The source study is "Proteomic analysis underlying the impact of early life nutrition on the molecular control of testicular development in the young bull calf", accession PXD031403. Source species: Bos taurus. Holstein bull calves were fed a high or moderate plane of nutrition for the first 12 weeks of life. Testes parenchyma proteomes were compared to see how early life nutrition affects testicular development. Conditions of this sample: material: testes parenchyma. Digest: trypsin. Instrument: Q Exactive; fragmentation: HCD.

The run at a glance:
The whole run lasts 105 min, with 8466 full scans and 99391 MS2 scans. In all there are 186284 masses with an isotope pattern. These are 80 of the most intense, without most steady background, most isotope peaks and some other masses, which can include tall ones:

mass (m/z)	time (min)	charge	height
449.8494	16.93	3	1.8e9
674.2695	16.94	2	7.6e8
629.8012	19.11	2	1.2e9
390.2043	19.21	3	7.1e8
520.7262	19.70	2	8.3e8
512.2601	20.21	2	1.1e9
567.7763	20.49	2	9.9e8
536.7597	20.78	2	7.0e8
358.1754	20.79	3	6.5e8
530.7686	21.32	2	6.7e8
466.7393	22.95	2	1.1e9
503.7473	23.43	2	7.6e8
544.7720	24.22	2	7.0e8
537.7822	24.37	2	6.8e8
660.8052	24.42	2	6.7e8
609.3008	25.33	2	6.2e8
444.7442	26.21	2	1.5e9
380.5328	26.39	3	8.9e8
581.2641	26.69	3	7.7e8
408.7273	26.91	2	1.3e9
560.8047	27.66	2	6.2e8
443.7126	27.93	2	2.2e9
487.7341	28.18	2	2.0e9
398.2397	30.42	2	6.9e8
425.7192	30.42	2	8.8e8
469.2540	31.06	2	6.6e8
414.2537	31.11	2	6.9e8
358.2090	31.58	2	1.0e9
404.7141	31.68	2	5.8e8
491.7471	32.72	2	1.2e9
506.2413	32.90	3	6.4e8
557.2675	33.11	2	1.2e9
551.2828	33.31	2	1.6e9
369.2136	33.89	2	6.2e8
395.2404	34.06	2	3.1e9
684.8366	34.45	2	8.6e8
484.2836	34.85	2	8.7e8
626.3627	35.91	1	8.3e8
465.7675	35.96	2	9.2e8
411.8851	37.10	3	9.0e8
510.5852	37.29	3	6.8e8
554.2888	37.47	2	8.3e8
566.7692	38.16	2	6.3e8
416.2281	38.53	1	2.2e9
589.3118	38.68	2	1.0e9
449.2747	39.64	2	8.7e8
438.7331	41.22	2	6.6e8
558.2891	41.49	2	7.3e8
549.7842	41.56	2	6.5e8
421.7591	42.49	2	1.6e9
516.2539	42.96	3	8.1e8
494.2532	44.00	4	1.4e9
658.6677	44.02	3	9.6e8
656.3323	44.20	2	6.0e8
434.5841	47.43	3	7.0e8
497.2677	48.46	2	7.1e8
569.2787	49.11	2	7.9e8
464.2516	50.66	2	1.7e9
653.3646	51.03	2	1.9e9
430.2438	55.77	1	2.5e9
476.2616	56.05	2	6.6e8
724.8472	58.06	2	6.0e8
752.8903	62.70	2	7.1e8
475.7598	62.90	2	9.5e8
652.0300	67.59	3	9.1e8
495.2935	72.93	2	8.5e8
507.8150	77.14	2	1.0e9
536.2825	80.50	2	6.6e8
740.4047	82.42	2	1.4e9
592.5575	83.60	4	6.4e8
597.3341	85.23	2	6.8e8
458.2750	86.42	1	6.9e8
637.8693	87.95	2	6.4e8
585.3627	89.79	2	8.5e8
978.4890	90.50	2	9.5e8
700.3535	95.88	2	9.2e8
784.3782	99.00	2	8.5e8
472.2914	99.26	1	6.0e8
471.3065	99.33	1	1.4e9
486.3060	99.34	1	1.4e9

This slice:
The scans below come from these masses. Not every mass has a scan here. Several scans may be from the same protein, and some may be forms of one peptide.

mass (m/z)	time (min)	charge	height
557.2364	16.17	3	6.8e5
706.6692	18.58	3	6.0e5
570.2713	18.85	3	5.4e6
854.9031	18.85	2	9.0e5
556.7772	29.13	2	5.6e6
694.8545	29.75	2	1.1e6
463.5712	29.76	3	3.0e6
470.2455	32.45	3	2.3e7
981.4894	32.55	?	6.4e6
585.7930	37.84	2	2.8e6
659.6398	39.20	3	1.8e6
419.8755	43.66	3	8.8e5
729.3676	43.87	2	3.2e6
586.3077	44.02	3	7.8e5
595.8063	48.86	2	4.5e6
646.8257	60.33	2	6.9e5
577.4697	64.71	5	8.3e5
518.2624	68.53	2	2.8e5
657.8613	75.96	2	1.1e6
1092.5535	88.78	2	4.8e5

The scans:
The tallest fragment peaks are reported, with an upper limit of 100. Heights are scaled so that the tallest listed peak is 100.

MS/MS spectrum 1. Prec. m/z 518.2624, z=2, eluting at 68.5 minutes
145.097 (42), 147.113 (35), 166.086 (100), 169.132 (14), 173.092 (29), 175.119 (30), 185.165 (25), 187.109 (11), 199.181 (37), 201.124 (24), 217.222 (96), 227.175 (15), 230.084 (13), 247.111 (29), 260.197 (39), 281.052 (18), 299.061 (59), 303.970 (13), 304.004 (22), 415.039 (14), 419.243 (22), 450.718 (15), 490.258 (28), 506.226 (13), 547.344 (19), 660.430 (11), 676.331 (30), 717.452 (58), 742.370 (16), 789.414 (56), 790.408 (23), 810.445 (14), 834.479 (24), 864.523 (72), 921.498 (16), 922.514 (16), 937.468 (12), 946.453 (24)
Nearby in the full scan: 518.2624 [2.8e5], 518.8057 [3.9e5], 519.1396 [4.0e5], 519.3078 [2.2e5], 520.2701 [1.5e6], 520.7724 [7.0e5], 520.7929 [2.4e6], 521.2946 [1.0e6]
Rank 1: VM[Oxidation]IWDDLK 0.99
Source protein: WD repeat domain phosphoinositide-interacting protein 3 (WDR45B, A0AAA9TS07)
Fragment assignments:
147.11 → y1
260.20 → y2
676.33 → y5
789.41 → y6
247.11 → b2

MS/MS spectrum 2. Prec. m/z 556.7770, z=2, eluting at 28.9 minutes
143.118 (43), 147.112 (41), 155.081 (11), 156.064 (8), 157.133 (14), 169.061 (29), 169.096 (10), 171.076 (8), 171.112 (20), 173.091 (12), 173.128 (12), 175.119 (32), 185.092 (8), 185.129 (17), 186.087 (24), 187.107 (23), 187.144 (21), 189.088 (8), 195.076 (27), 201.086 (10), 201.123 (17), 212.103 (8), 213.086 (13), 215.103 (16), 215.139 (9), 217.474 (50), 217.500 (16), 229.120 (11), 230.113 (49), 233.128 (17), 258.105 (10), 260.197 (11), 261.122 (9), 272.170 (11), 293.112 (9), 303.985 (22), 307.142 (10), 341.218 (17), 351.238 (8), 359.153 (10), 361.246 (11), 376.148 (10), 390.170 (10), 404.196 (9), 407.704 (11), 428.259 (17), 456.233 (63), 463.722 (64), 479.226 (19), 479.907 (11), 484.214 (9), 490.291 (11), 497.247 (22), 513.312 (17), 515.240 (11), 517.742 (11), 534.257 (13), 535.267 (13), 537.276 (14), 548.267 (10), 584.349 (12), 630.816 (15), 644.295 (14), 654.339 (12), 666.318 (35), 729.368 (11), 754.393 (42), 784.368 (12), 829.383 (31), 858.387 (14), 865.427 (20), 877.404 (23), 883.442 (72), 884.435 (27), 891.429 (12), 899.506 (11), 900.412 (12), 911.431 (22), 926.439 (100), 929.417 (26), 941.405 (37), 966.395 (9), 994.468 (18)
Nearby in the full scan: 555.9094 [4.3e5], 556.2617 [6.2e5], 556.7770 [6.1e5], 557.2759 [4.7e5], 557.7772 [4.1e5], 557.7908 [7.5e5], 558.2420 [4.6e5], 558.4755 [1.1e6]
Rank 1: TQETYETLK 0.99
Source protein: High affinity immunoglobulin epsilon receptor subunit gamma (FCER1G, Q9BDR7)
Fragment assignments:
147.11 → y1
260.20 → y2
361.25 → y3
490.29 → y4
754.39 → y6
883.44 → y7
230.11 → b2
359.15 → b3
865.43 → y7-H2O
994.47 → y8-NH3
497.25 → y8-H2O++
212.10 → b2-H2O
213.09 → b2-NH3
548.27 → precursor-NH3++

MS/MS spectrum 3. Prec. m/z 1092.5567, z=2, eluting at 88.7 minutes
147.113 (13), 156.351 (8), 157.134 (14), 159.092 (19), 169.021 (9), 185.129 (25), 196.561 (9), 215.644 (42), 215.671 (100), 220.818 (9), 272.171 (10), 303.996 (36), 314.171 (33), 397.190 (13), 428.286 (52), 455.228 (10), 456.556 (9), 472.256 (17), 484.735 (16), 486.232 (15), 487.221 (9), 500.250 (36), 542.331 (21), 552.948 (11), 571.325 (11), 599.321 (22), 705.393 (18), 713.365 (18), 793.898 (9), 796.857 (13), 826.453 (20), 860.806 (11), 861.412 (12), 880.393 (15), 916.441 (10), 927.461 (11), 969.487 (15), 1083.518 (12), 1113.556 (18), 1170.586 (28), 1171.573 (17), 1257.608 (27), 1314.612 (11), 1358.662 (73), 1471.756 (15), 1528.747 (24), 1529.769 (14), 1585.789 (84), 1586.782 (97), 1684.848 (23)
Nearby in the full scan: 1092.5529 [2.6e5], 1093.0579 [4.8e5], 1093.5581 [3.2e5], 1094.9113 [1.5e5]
Rank 1: ALEWLGGISSGGSTYYNPALK 0.99
Source protein: Ig-like domain-containing protein (A0ABI0NJN8)
Fragment assignments:
147.11 → y1
428.29 → y4
542.33 → y5
705.39 → y6
1113.56 → y10
1170.59 → y11
1257.61 → y12
1684.85 → y17
185.13 → b2
314.17 → b3
500.25 → b4
927.46 → y18-NH3++
157.13 → a2
472.26 → a4
486.23 → internal EWLG
159.09 → Imm-W

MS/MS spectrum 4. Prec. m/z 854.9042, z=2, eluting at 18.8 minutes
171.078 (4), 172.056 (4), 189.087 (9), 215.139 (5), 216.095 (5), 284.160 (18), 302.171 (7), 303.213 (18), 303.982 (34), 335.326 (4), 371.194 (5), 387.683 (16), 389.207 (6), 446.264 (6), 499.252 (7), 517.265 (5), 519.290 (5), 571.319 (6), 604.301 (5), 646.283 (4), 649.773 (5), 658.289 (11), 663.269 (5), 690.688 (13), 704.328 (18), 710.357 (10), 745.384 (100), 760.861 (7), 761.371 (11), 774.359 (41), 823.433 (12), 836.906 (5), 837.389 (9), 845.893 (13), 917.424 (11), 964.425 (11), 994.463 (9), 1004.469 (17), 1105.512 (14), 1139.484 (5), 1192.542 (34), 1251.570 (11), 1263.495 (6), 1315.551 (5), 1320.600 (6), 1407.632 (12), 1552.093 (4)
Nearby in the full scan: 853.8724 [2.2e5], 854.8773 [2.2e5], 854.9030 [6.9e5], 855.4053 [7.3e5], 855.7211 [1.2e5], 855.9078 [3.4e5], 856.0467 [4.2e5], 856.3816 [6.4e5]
Rank 1: STISQSTSGDPETDRK 0.99
Source protein: Eukaryotic translation initiation factor 2A (EIF2A, A0AAA9SB04)
Fragment assignments:
303.21 → y2
519.29 → y4
745.38 → y6
917.42 → y8
1004.47 → y9
1105.51 → y10
1192.54 → y11
1320.60 → y12
1407.63 → y13
704.33 → y13++
760.86 → y14++
189.09 → b2
302.17 → b3
389.21 → b4
517.27 → b5
604.30 → b6
964.43 → b10
171.08 → b2-H2O
284.16 → b3-H2O
371.19 → b4-H2O
499.25 → b5-H2O
774.36 → b8-H2O
845.89 → precursor-H2O++
215.14 → internal TI

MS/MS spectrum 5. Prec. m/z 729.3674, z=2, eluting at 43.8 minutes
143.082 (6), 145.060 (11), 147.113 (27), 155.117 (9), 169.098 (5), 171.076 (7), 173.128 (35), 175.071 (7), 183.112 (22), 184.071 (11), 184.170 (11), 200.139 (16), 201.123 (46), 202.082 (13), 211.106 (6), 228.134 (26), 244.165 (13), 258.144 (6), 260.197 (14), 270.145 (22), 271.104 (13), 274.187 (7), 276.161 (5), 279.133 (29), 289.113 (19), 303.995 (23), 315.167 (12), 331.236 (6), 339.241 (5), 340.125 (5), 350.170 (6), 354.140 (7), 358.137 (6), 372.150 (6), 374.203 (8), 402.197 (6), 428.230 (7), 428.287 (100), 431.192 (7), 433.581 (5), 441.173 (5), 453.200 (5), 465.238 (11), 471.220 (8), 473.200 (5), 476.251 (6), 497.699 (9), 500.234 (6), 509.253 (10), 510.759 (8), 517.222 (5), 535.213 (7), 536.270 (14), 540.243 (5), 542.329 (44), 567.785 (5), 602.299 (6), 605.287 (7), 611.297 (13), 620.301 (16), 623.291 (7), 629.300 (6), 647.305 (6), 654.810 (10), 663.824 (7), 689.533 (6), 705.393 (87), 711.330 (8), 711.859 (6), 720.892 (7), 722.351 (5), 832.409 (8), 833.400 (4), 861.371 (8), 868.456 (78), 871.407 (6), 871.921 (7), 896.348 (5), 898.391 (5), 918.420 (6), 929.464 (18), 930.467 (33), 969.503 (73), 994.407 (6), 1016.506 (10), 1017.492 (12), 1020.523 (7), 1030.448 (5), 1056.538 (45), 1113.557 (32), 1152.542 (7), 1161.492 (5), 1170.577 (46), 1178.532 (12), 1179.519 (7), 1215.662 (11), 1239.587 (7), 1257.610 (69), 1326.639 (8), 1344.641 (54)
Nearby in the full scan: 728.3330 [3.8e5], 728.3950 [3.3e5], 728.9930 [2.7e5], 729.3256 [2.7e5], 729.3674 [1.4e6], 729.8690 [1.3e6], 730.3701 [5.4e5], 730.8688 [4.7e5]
Against scan 3, the neutral mass is about 726.38 Da lighter. Shared peaks include that scan's y1, y4, y5, y6, y10, y11 and y12.
Rank 1: ISSGGSTYYNPALK 0.99
Source protein: Ig-like domain-containing protein (A0ABI0NJN8)
Fragment assignments:
147.11 → y1
260.20 → y2
331.24 → y3
428.29 → y4
542.33 → y5
705.39 → y6
868.46 → y7
969.50 → y8
1056.54 → y9
1113.56 → y10
1170.58 → y11
1257.61 → y12
1344.64 → y13
201.12 → b2
402.20 → b5
1030.45 → b10
476.25 → y8-H2O++
620.30 → y12-H2O++
1326.64 → y13-H2O
663.82 → y13-H2O++
183.11 → b2-H2O
270.15 → b3-H2O
471.22 → b6-H2O
898.39 → b9-H2O
173.13 → a2
374.20 → a5
145.06 → internal SG
169.10 → internal PA
175.07 → internal SS
184.07 → internal SGG-H2O
202.08 → internal SGG
289.11 → internal SSGG

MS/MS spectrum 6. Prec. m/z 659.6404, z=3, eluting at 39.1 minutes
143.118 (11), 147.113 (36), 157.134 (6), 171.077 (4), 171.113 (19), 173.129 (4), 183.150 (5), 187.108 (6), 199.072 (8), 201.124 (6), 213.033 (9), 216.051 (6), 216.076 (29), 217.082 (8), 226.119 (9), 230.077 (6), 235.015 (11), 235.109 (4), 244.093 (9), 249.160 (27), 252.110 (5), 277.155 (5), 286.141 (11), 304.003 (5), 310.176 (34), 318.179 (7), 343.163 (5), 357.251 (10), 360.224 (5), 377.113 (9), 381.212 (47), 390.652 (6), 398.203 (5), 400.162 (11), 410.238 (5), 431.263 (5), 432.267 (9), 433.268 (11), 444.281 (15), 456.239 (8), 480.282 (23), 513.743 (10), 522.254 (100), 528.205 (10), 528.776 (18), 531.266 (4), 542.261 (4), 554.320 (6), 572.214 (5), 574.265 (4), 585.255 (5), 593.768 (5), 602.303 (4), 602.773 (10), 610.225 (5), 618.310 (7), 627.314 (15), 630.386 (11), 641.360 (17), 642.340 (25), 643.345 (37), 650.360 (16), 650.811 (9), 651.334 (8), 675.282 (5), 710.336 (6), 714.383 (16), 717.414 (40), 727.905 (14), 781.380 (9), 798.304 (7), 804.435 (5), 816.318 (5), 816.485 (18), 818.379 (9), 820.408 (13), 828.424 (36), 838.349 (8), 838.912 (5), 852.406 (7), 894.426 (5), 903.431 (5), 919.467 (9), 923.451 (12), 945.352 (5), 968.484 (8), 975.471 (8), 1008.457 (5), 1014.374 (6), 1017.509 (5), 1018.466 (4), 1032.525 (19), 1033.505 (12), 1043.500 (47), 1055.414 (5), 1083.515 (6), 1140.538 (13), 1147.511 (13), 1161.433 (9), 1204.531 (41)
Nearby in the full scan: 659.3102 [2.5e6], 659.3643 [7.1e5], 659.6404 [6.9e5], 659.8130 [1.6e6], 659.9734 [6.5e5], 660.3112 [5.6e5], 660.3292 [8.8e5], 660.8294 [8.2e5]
Rank 1: NHSDSSTSESEVSSVSPIK 0.90
Source protein: Protein phosphatase 4 regulatory subunit 2 (PPP4R2, F1N3Z8)
Fragment assignments:
147.11 → y1
357.25 → y3
444.28 → y4
630.39 → y6
717.41 → y7
816.49 → y8
252.11 → b2
816.32 → b8
945.35 → b9
1161.43 → b11
710.34 → y14-NH3++
610.23 → b6-H2O
798.30 → b8-H2O
1014.37 → b10-H2O
572.21 → b11-H2O++

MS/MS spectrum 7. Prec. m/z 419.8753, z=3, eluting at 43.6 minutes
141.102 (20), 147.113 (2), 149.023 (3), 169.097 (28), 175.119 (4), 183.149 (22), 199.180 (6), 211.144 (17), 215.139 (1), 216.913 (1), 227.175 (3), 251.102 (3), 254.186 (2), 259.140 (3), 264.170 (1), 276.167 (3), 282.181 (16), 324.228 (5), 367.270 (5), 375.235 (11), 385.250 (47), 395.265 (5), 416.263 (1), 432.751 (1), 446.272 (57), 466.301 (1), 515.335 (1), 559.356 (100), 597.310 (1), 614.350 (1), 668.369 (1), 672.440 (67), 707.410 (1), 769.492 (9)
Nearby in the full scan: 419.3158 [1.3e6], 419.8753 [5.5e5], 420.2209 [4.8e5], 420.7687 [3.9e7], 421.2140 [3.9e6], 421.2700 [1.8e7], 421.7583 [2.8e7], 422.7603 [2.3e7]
Rank 1: DYDPVHGDVIK 0.90
Source protein: Tyrosine-protein kinase (Lyn, D4QGC1)
Fragment assignments:
147.11 → y1
668.37 → y6
432.75 → y8++
251.10 → a2
Probable second peptide in the scan: APIIAVTR/2 at m/z 420.77, with b2 169.10, y1 175.12, y2 276.17, b3 282.18, y3 375.24, b4 395.27, y4 446.27, b5 466.30, y5 559.36, y6 672.44, y7 769.49

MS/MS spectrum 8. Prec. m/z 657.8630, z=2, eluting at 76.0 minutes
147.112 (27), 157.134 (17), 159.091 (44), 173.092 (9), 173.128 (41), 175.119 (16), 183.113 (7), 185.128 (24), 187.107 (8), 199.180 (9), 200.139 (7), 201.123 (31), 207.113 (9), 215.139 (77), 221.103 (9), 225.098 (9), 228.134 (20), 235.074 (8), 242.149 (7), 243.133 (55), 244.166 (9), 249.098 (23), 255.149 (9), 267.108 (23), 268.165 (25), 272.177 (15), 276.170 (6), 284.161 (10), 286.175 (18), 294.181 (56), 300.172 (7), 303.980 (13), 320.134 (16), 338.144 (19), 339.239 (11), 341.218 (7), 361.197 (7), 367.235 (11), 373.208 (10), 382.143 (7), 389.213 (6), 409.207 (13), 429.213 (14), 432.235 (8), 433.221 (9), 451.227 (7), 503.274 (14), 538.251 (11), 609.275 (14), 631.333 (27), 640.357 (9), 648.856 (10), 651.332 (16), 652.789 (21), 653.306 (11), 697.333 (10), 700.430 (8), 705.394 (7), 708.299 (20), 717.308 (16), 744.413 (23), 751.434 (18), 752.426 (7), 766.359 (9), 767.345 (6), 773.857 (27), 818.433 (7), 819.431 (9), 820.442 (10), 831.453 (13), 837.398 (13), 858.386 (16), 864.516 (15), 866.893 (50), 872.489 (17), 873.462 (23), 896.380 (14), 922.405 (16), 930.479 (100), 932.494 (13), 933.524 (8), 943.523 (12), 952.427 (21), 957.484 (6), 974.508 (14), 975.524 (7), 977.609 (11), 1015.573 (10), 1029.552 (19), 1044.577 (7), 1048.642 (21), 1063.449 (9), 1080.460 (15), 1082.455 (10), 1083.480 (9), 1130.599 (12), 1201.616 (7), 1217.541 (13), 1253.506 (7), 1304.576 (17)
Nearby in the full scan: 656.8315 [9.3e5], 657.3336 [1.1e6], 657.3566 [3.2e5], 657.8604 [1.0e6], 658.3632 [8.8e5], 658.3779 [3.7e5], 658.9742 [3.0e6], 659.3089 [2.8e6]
Rank 1: LATVGELQAAWR 0.99
Source protein: Versican core protein (VCAN, P81282)
Fragment assignments:
175.12 → y1
361.20 → y2
432.24 → y3
503.27 → y4
631.33 → y5
744.41 → y6
873.46 → y7
930.48 → y8
1029.55 → y9
1130.60 → y10
1201.62 → y11
185.13 → b2
286.18 → b3
268.17 → b3-H2O
367.24 → b4-H2O
157.13 → a2
648.86 → precursor-H2O++
159.09 → Imm-W
Probable second peptide in the scan: EHALLAYTLGVK/2 at m/z 657.87, with y1 147.11, b2 267.11, b3 338.14, b4 451.23, y7 751.43, y8 864.52, y9 977.61, y10 1048.64

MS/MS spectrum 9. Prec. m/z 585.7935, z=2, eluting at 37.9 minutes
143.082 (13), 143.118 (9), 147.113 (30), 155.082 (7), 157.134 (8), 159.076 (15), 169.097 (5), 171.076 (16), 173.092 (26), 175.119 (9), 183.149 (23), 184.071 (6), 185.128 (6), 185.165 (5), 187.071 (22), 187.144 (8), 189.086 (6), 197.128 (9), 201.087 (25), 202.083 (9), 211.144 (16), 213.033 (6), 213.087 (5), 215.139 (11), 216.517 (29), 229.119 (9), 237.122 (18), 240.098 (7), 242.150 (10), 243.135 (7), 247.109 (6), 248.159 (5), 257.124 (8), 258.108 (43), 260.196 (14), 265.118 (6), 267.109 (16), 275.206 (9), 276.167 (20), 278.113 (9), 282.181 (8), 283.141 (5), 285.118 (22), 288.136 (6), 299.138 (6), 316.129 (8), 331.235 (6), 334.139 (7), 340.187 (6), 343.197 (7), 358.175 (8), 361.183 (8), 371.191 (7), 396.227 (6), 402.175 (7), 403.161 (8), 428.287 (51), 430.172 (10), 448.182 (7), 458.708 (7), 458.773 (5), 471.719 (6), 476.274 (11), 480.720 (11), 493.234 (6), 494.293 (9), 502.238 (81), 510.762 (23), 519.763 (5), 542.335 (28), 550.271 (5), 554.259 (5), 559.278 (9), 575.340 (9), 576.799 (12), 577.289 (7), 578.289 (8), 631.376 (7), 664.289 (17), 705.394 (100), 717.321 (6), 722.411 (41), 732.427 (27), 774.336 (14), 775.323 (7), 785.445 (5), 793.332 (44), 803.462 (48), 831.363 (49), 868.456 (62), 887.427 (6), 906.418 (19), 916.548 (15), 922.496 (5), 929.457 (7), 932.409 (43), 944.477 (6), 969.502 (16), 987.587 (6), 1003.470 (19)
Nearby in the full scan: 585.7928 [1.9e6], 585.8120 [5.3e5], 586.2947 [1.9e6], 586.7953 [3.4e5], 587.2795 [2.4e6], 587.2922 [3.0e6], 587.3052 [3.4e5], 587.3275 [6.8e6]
Relative to scan 5, the neutral mass is about 287.15 Da lighter. Recurring here: that scan's y1, y2, y3, y4, y5, y6, y7 and y8.
Rank 1: GGSTYYNPALK 0.99
Source protein: Ig-like domain-containing protein (A0ABI0NJN8)
Fragment assignments:
147.11 → y1
260.20 → y2
331.24 → y3
428.29 → y4
542.34 → y5
705.39 → y6
868.46 → y7
969.50 → y8
202.08 → b3
519.76 → y9-H2O++
184.07 → b3-H2O
285.12 → b4-H2O
448.18 → b5-H2O
577.29 → precursor-NH3++
282.18 → internal PAL
283.14 → internal NPA
396.23 → internal NPAL

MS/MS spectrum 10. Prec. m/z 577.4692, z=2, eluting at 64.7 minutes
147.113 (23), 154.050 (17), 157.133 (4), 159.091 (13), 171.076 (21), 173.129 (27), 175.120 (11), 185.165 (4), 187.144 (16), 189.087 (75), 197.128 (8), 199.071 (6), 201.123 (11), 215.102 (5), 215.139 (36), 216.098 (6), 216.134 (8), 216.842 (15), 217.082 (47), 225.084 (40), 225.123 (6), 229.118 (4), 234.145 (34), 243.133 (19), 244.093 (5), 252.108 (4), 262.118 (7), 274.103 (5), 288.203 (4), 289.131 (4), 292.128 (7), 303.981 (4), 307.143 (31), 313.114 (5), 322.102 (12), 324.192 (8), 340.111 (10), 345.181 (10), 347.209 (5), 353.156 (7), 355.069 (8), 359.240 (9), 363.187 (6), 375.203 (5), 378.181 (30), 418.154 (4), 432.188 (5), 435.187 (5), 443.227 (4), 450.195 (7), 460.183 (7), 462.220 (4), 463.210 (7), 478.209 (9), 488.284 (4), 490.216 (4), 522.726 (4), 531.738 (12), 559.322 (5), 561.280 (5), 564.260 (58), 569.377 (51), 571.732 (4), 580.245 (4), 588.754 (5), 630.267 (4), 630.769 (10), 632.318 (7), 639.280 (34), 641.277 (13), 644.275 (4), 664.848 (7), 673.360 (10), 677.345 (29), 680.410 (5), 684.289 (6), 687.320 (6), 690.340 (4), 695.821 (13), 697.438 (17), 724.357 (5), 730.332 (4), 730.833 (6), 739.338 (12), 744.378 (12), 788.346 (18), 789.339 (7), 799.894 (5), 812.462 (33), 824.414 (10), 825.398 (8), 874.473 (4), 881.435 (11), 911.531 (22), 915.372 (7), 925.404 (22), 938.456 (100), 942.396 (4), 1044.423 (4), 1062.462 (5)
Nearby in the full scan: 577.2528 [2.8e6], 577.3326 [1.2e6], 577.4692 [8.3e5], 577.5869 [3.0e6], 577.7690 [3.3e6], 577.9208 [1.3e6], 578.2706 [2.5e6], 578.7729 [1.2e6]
Rank 1: no confident match
Seems to contain ions of: SEGGFIWAC[Carbamidomethyl]K/2 at m/z 577.77, with y1 147.11, b2 217.08, b3 274.10, y2 307.14, y3 378.18, y4 564.26, y5 677.35, y6 824.41, y7 881.44, y8 938.46

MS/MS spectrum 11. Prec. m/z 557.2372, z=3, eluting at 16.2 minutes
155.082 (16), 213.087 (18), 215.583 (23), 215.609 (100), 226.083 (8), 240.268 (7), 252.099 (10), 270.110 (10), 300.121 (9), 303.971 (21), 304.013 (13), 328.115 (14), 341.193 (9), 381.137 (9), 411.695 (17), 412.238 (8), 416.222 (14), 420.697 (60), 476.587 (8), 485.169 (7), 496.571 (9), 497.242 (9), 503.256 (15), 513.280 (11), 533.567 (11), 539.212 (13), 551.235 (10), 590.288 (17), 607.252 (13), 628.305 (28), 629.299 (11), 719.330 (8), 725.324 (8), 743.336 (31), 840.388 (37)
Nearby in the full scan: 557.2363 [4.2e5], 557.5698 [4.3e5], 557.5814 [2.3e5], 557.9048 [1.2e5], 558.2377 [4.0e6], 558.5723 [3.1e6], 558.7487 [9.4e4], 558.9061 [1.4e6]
Rank 1: GPDQTTDDPDDTAGHK 0.99
Source protein: Regulatory associated protein of MTOR complex 1 (RPTOR, F1MG06)
Fragment assignments:
341.19 → y3
412.24 → y4
513.28 → y5
628.31 → y6
743.34 → y7
840.39 → y8
420.70 → y8++
155.08 → b2
270.11 → b3
725.32 → y7-H2O
411.70 → y8-H2O++
252.10 → b3-H2O
381.14 → b4-NH3
551.24 → precursor-H2O+++
213.09 → internal PD
328.12 → internal DDP

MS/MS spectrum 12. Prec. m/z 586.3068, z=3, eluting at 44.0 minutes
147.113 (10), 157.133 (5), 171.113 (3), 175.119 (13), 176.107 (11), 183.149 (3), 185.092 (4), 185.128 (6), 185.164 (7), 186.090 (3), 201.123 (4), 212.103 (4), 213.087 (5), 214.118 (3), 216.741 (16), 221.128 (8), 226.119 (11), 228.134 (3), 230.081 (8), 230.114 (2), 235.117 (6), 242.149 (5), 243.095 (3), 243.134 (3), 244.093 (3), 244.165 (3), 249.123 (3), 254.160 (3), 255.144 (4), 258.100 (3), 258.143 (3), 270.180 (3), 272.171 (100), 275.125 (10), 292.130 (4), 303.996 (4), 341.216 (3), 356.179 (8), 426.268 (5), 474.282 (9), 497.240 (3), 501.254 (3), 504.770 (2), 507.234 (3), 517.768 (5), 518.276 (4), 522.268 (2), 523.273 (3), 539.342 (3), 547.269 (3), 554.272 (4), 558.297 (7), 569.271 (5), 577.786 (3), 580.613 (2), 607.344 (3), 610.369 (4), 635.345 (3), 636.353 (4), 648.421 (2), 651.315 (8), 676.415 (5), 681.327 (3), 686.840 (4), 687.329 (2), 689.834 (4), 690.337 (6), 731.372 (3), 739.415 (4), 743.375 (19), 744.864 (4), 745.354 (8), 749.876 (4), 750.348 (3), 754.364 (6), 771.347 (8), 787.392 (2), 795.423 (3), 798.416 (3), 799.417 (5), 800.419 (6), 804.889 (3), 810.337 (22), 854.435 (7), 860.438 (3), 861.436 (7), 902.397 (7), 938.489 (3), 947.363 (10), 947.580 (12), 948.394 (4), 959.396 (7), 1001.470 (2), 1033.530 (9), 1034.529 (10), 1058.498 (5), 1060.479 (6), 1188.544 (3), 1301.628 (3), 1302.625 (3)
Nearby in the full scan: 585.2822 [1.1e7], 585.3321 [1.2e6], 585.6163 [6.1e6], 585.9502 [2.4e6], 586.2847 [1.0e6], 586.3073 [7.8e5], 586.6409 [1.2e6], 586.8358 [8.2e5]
Rank 1: LALQLHPDRNPDDPR 0.90
Source protein: DnaJ homolog subfamily B member 11 (DNAJB11, Q3ZBA6)
Fragment assignments:
175.12 → y1
272.17 → y2
185.13 → b2
426.27 → b4
676.42 → b6
743.38 → b13++
254.16 → y2-H2O
255.14 → y2-NH3
157.13 → a2
648.42 → a6

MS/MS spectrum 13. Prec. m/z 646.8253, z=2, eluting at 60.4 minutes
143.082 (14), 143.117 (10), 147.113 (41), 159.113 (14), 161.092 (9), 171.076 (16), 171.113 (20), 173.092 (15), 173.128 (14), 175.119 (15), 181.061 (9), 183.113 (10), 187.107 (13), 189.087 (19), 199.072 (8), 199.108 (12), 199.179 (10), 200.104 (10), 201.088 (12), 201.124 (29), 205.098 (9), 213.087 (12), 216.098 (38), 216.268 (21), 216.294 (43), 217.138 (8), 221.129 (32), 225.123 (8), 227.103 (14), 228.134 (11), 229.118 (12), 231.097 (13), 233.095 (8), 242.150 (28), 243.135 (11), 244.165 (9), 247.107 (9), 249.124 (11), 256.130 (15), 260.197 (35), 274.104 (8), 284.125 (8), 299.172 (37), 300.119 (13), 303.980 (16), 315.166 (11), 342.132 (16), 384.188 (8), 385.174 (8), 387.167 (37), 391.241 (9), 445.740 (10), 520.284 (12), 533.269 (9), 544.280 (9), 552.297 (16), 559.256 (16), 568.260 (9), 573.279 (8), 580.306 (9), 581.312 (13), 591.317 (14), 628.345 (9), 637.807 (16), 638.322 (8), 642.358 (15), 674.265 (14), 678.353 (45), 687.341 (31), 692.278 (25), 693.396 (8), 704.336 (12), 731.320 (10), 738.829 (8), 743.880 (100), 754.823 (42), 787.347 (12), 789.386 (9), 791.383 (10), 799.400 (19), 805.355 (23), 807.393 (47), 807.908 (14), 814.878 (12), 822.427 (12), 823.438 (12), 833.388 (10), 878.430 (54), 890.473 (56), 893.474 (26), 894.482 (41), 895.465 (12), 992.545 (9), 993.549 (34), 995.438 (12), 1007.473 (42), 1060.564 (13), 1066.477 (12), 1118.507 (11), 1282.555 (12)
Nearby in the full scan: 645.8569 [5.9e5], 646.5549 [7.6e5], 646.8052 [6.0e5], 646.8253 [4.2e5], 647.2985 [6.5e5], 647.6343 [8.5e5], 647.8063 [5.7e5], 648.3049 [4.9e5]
Rank 1: ETATPATDFLAR 0.90
Source protein: Versican core protein (VCAN, P81282)
Fragment assignments:
175.12 → y1
890.47 → y8
445.74 → y8++
231.10 → b2
787.35 → b8
213.09 → b2-H2O
284.13 → b3-H2O
385.17 → b4-H2O
Probable second peptide in the scan: STETSADLQEAESAEMLK/3 at m/z 647.30, with y1 147.11, b2 189.09, y2 260.20, y5 591.32, y6 678.35, b7 692.28, b8 805.36, y7 807.39, y8 878.43, y9 1007.47

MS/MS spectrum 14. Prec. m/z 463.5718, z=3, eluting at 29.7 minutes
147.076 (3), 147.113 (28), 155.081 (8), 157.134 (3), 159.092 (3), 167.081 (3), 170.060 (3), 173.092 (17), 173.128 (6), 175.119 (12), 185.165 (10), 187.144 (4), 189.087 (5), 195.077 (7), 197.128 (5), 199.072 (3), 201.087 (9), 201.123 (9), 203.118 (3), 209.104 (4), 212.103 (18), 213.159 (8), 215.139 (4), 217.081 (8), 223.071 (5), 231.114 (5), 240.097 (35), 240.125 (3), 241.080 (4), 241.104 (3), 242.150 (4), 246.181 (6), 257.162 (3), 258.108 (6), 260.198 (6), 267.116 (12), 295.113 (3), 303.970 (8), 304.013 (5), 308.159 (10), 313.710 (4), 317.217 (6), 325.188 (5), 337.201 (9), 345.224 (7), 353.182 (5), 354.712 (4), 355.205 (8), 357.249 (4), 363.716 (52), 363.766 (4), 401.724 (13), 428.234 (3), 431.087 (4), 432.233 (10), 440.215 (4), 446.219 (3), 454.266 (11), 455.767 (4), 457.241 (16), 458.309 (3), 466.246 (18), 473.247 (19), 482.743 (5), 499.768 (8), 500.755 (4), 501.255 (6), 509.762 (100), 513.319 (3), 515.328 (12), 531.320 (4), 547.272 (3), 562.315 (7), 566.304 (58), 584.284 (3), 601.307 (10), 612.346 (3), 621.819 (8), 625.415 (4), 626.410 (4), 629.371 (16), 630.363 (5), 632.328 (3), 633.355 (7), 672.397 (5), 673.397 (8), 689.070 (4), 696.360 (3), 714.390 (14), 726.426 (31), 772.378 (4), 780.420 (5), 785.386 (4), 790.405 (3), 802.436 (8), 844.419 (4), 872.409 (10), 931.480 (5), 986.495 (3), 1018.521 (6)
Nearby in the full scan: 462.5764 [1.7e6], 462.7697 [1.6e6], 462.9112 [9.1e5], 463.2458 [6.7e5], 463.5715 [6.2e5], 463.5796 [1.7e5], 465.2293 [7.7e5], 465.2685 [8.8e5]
Rank 1: EQLSEEAREGIK 0.99
Source protein: DnaJ homolog subfamily B member 11 (DNAJB11, Q3ZBA6)
Fragment assignments:
147.11 → y1
260.20 → y2
317.22 → y3
673.40 → y6
337.20 → y6++
802.44 → y7
401.72 → y7++
931.48 → y8
466.25 → y8++
1018.52 → y9
509.76 → y9++
566.30 → y10++
258.11 → b2
457.24 → y8-H2O++
500.76 → y9-H2O++
501.26 → y9-NH3++
621.82 → y11-NH3++
240.10 → b2-H2O
241.08 → b2-NH3
353.18 → b3-H2O
440.22 → b4-H2O

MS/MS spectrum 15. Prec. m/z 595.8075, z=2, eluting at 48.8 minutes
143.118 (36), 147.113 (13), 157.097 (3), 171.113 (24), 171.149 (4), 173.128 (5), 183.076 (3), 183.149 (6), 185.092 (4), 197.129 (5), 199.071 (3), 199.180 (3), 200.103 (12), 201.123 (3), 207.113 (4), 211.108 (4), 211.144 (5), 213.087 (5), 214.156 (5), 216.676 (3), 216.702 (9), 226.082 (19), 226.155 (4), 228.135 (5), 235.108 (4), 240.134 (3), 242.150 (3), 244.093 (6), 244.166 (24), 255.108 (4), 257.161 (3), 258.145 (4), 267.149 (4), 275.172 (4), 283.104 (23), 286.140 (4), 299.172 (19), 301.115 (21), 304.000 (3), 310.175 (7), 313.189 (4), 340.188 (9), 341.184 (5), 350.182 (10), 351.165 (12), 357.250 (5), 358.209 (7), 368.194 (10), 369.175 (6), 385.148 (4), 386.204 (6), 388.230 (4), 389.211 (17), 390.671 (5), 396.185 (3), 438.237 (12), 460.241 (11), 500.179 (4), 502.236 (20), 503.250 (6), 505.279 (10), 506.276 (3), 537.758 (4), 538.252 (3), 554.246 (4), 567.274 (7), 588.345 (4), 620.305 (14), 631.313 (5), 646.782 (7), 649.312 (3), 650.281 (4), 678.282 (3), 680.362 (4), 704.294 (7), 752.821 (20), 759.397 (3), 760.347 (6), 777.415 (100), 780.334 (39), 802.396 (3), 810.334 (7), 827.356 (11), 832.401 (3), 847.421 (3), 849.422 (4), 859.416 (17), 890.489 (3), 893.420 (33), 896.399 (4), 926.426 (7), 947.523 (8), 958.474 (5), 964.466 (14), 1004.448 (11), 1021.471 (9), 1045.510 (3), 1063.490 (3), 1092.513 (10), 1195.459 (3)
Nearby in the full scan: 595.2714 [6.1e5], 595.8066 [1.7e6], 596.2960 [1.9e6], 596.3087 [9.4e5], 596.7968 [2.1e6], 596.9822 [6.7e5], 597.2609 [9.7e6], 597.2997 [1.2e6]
Rank 1: ENGLPLEYQK 0.99
Source protein: Gamma-glutamylcyclotransferase (GGCT, Q32LE4)
Fragment assignments:
147.11 → y1
275.17 → y2
438.24 → y3
567.27 → y4
680.36 → y5
777.42 → y6
389.21 → y6++
947.52 → y8
244.09 → b2
301.12 → b3
257.16 → y2-H2O
258.15 → y2-NH3
759.40 → y6-H2O
226.08 → b2-H2O
283.10 → b3-H2O
396.19 → b4-H2O
340.19 → internal PLE
503.25 → internal PLEY
631.31 → internal PLEYQ
Probable second peptide in the scan: VAQLC[Carbamidomethyl]DFNPK/2 at m/z 596.30, with b2 171.11, y2 244.17, b3 299.17, y3 358.21, y4 505.28, y5 620.31, y6 780.33, y7 893.42, y9 1092.51

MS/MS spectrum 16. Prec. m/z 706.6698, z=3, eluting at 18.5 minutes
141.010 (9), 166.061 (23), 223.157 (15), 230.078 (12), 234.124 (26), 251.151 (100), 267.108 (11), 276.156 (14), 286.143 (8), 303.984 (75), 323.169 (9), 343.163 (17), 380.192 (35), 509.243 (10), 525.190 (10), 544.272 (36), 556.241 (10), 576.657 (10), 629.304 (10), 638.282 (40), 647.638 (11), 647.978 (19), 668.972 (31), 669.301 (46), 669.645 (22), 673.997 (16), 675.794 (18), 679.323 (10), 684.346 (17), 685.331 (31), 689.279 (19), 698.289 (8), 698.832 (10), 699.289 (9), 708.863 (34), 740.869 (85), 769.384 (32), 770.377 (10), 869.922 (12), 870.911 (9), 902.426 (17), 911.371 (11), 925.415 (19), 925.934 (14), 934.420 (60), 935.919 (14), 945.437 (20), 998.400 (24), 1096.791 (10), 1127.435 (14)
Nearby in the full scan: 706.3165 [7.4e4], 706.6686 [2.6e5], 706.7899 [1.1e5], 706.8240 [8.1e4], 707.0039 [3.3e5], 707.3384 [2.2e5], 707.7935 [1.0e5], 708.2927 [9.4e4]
Rank 1: LHEEEP[Oxidation]PQNMKPQPGNEK 0.50 / LHEEEPPQNM[Oxidation]KPQPGNEK 0.35 / anything else 0.15
The site of the modification is ambiguous.
Source protein: Eukaryotic translation initiation factor 2A (EIF2A, A0AAA9SB04)
Fragment assignments, taking the likeliest candidate:
276.16 → y2
544.27 → y5
769.38 → y7
684.35 → y12++
740.87 → y13++
869.92 → y15++
934.42 → y16++
668.97 → y17+++
251.15 → b2
380.19 → b3
509.24 → b4
638.28 → b5
925.42 → y16-H2O++
223.16 → a2
267.11 → internal HE
323.17 → internal PQP
669.30 → y17+++ isotope

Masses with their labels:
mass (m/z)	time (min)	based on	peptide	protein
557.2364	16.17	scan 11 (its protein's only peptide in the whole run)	GPDQTTDDPDDTAGHK	RPTOR (rests on one peptide)
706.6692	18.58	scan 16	LHEEEP[Oxidation]PQNMKPQPGNEK (site uncertain)	EIF2A
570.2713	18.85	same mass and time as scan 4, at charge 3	STISQSTSGDPETDRK	EIF2A
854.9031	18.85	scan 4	STISQSTSGDPETDRK	EIF2A
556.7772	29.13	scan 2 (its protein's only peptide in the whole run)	TQETYETLK	FCER1G (rests on one peptide)
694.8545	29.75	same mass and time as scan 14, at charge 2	EQLSEEAREGIK	DNAJB11
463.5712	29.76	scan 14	EQLSEEAREGIK	DNAJB11
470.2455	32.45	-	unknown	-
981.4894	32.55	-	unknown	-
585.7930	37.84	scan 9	GGSTYYNPALK	Ig-like domain-containing protein (A0ABI0NJN8)
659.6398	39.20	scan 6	NHSDSSTSESEVSSVSPIK	PPP4R2
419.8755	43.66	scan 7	DYDPVHGDVIK	Lyn
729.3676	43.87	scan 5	ISSGGSTYYNPALK	Ig-like domain-containing protein (A0ABI0NJN8)
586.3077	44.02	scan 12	LALQLHPDRNPDDPR	DNAJB11
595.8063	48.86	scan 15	ENGLPLEYQK	GGCT
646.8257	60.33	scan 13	ETATPATDFLAR	VCAN
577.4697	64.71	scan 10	unknown	-
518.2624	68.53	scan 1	VM[Oxidation]IWDDLK	WDR45B
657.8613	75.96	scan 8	LATVGELQAAWR	VCAN
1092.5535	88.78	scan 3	ALEWLGGISSGGSTYYNPALK	Ig-like domain-containing protein (A0ABI0NJN8)

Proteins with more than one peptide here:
- Scans 3, 5 and 9: 3 peptides of Ig-like domain-containing protein (A0ABI0NJN8). These scans cover residues 44-64 of its 110 residues.
- Scans 4 and 16: 2 peptides of Eukaryotic translation initiation factor 2A (EIF2A, A0AAA9SB04). These scans cover residues 461-478 and 521-536 of its 613 residues.
- Scans 8 and 13: 2 peptides of Versican core protein (VCAN, P81282). These scans cover residues 278-289 and 2389-2400 of its 3381 residues.
- Scans 12 and 14: 2 peptides of DnaJ homolog subfamily B member 11 (DNAJB11, Q3ZBA6). These scans cover residues 48-62 and 329-340 of its 358 residues.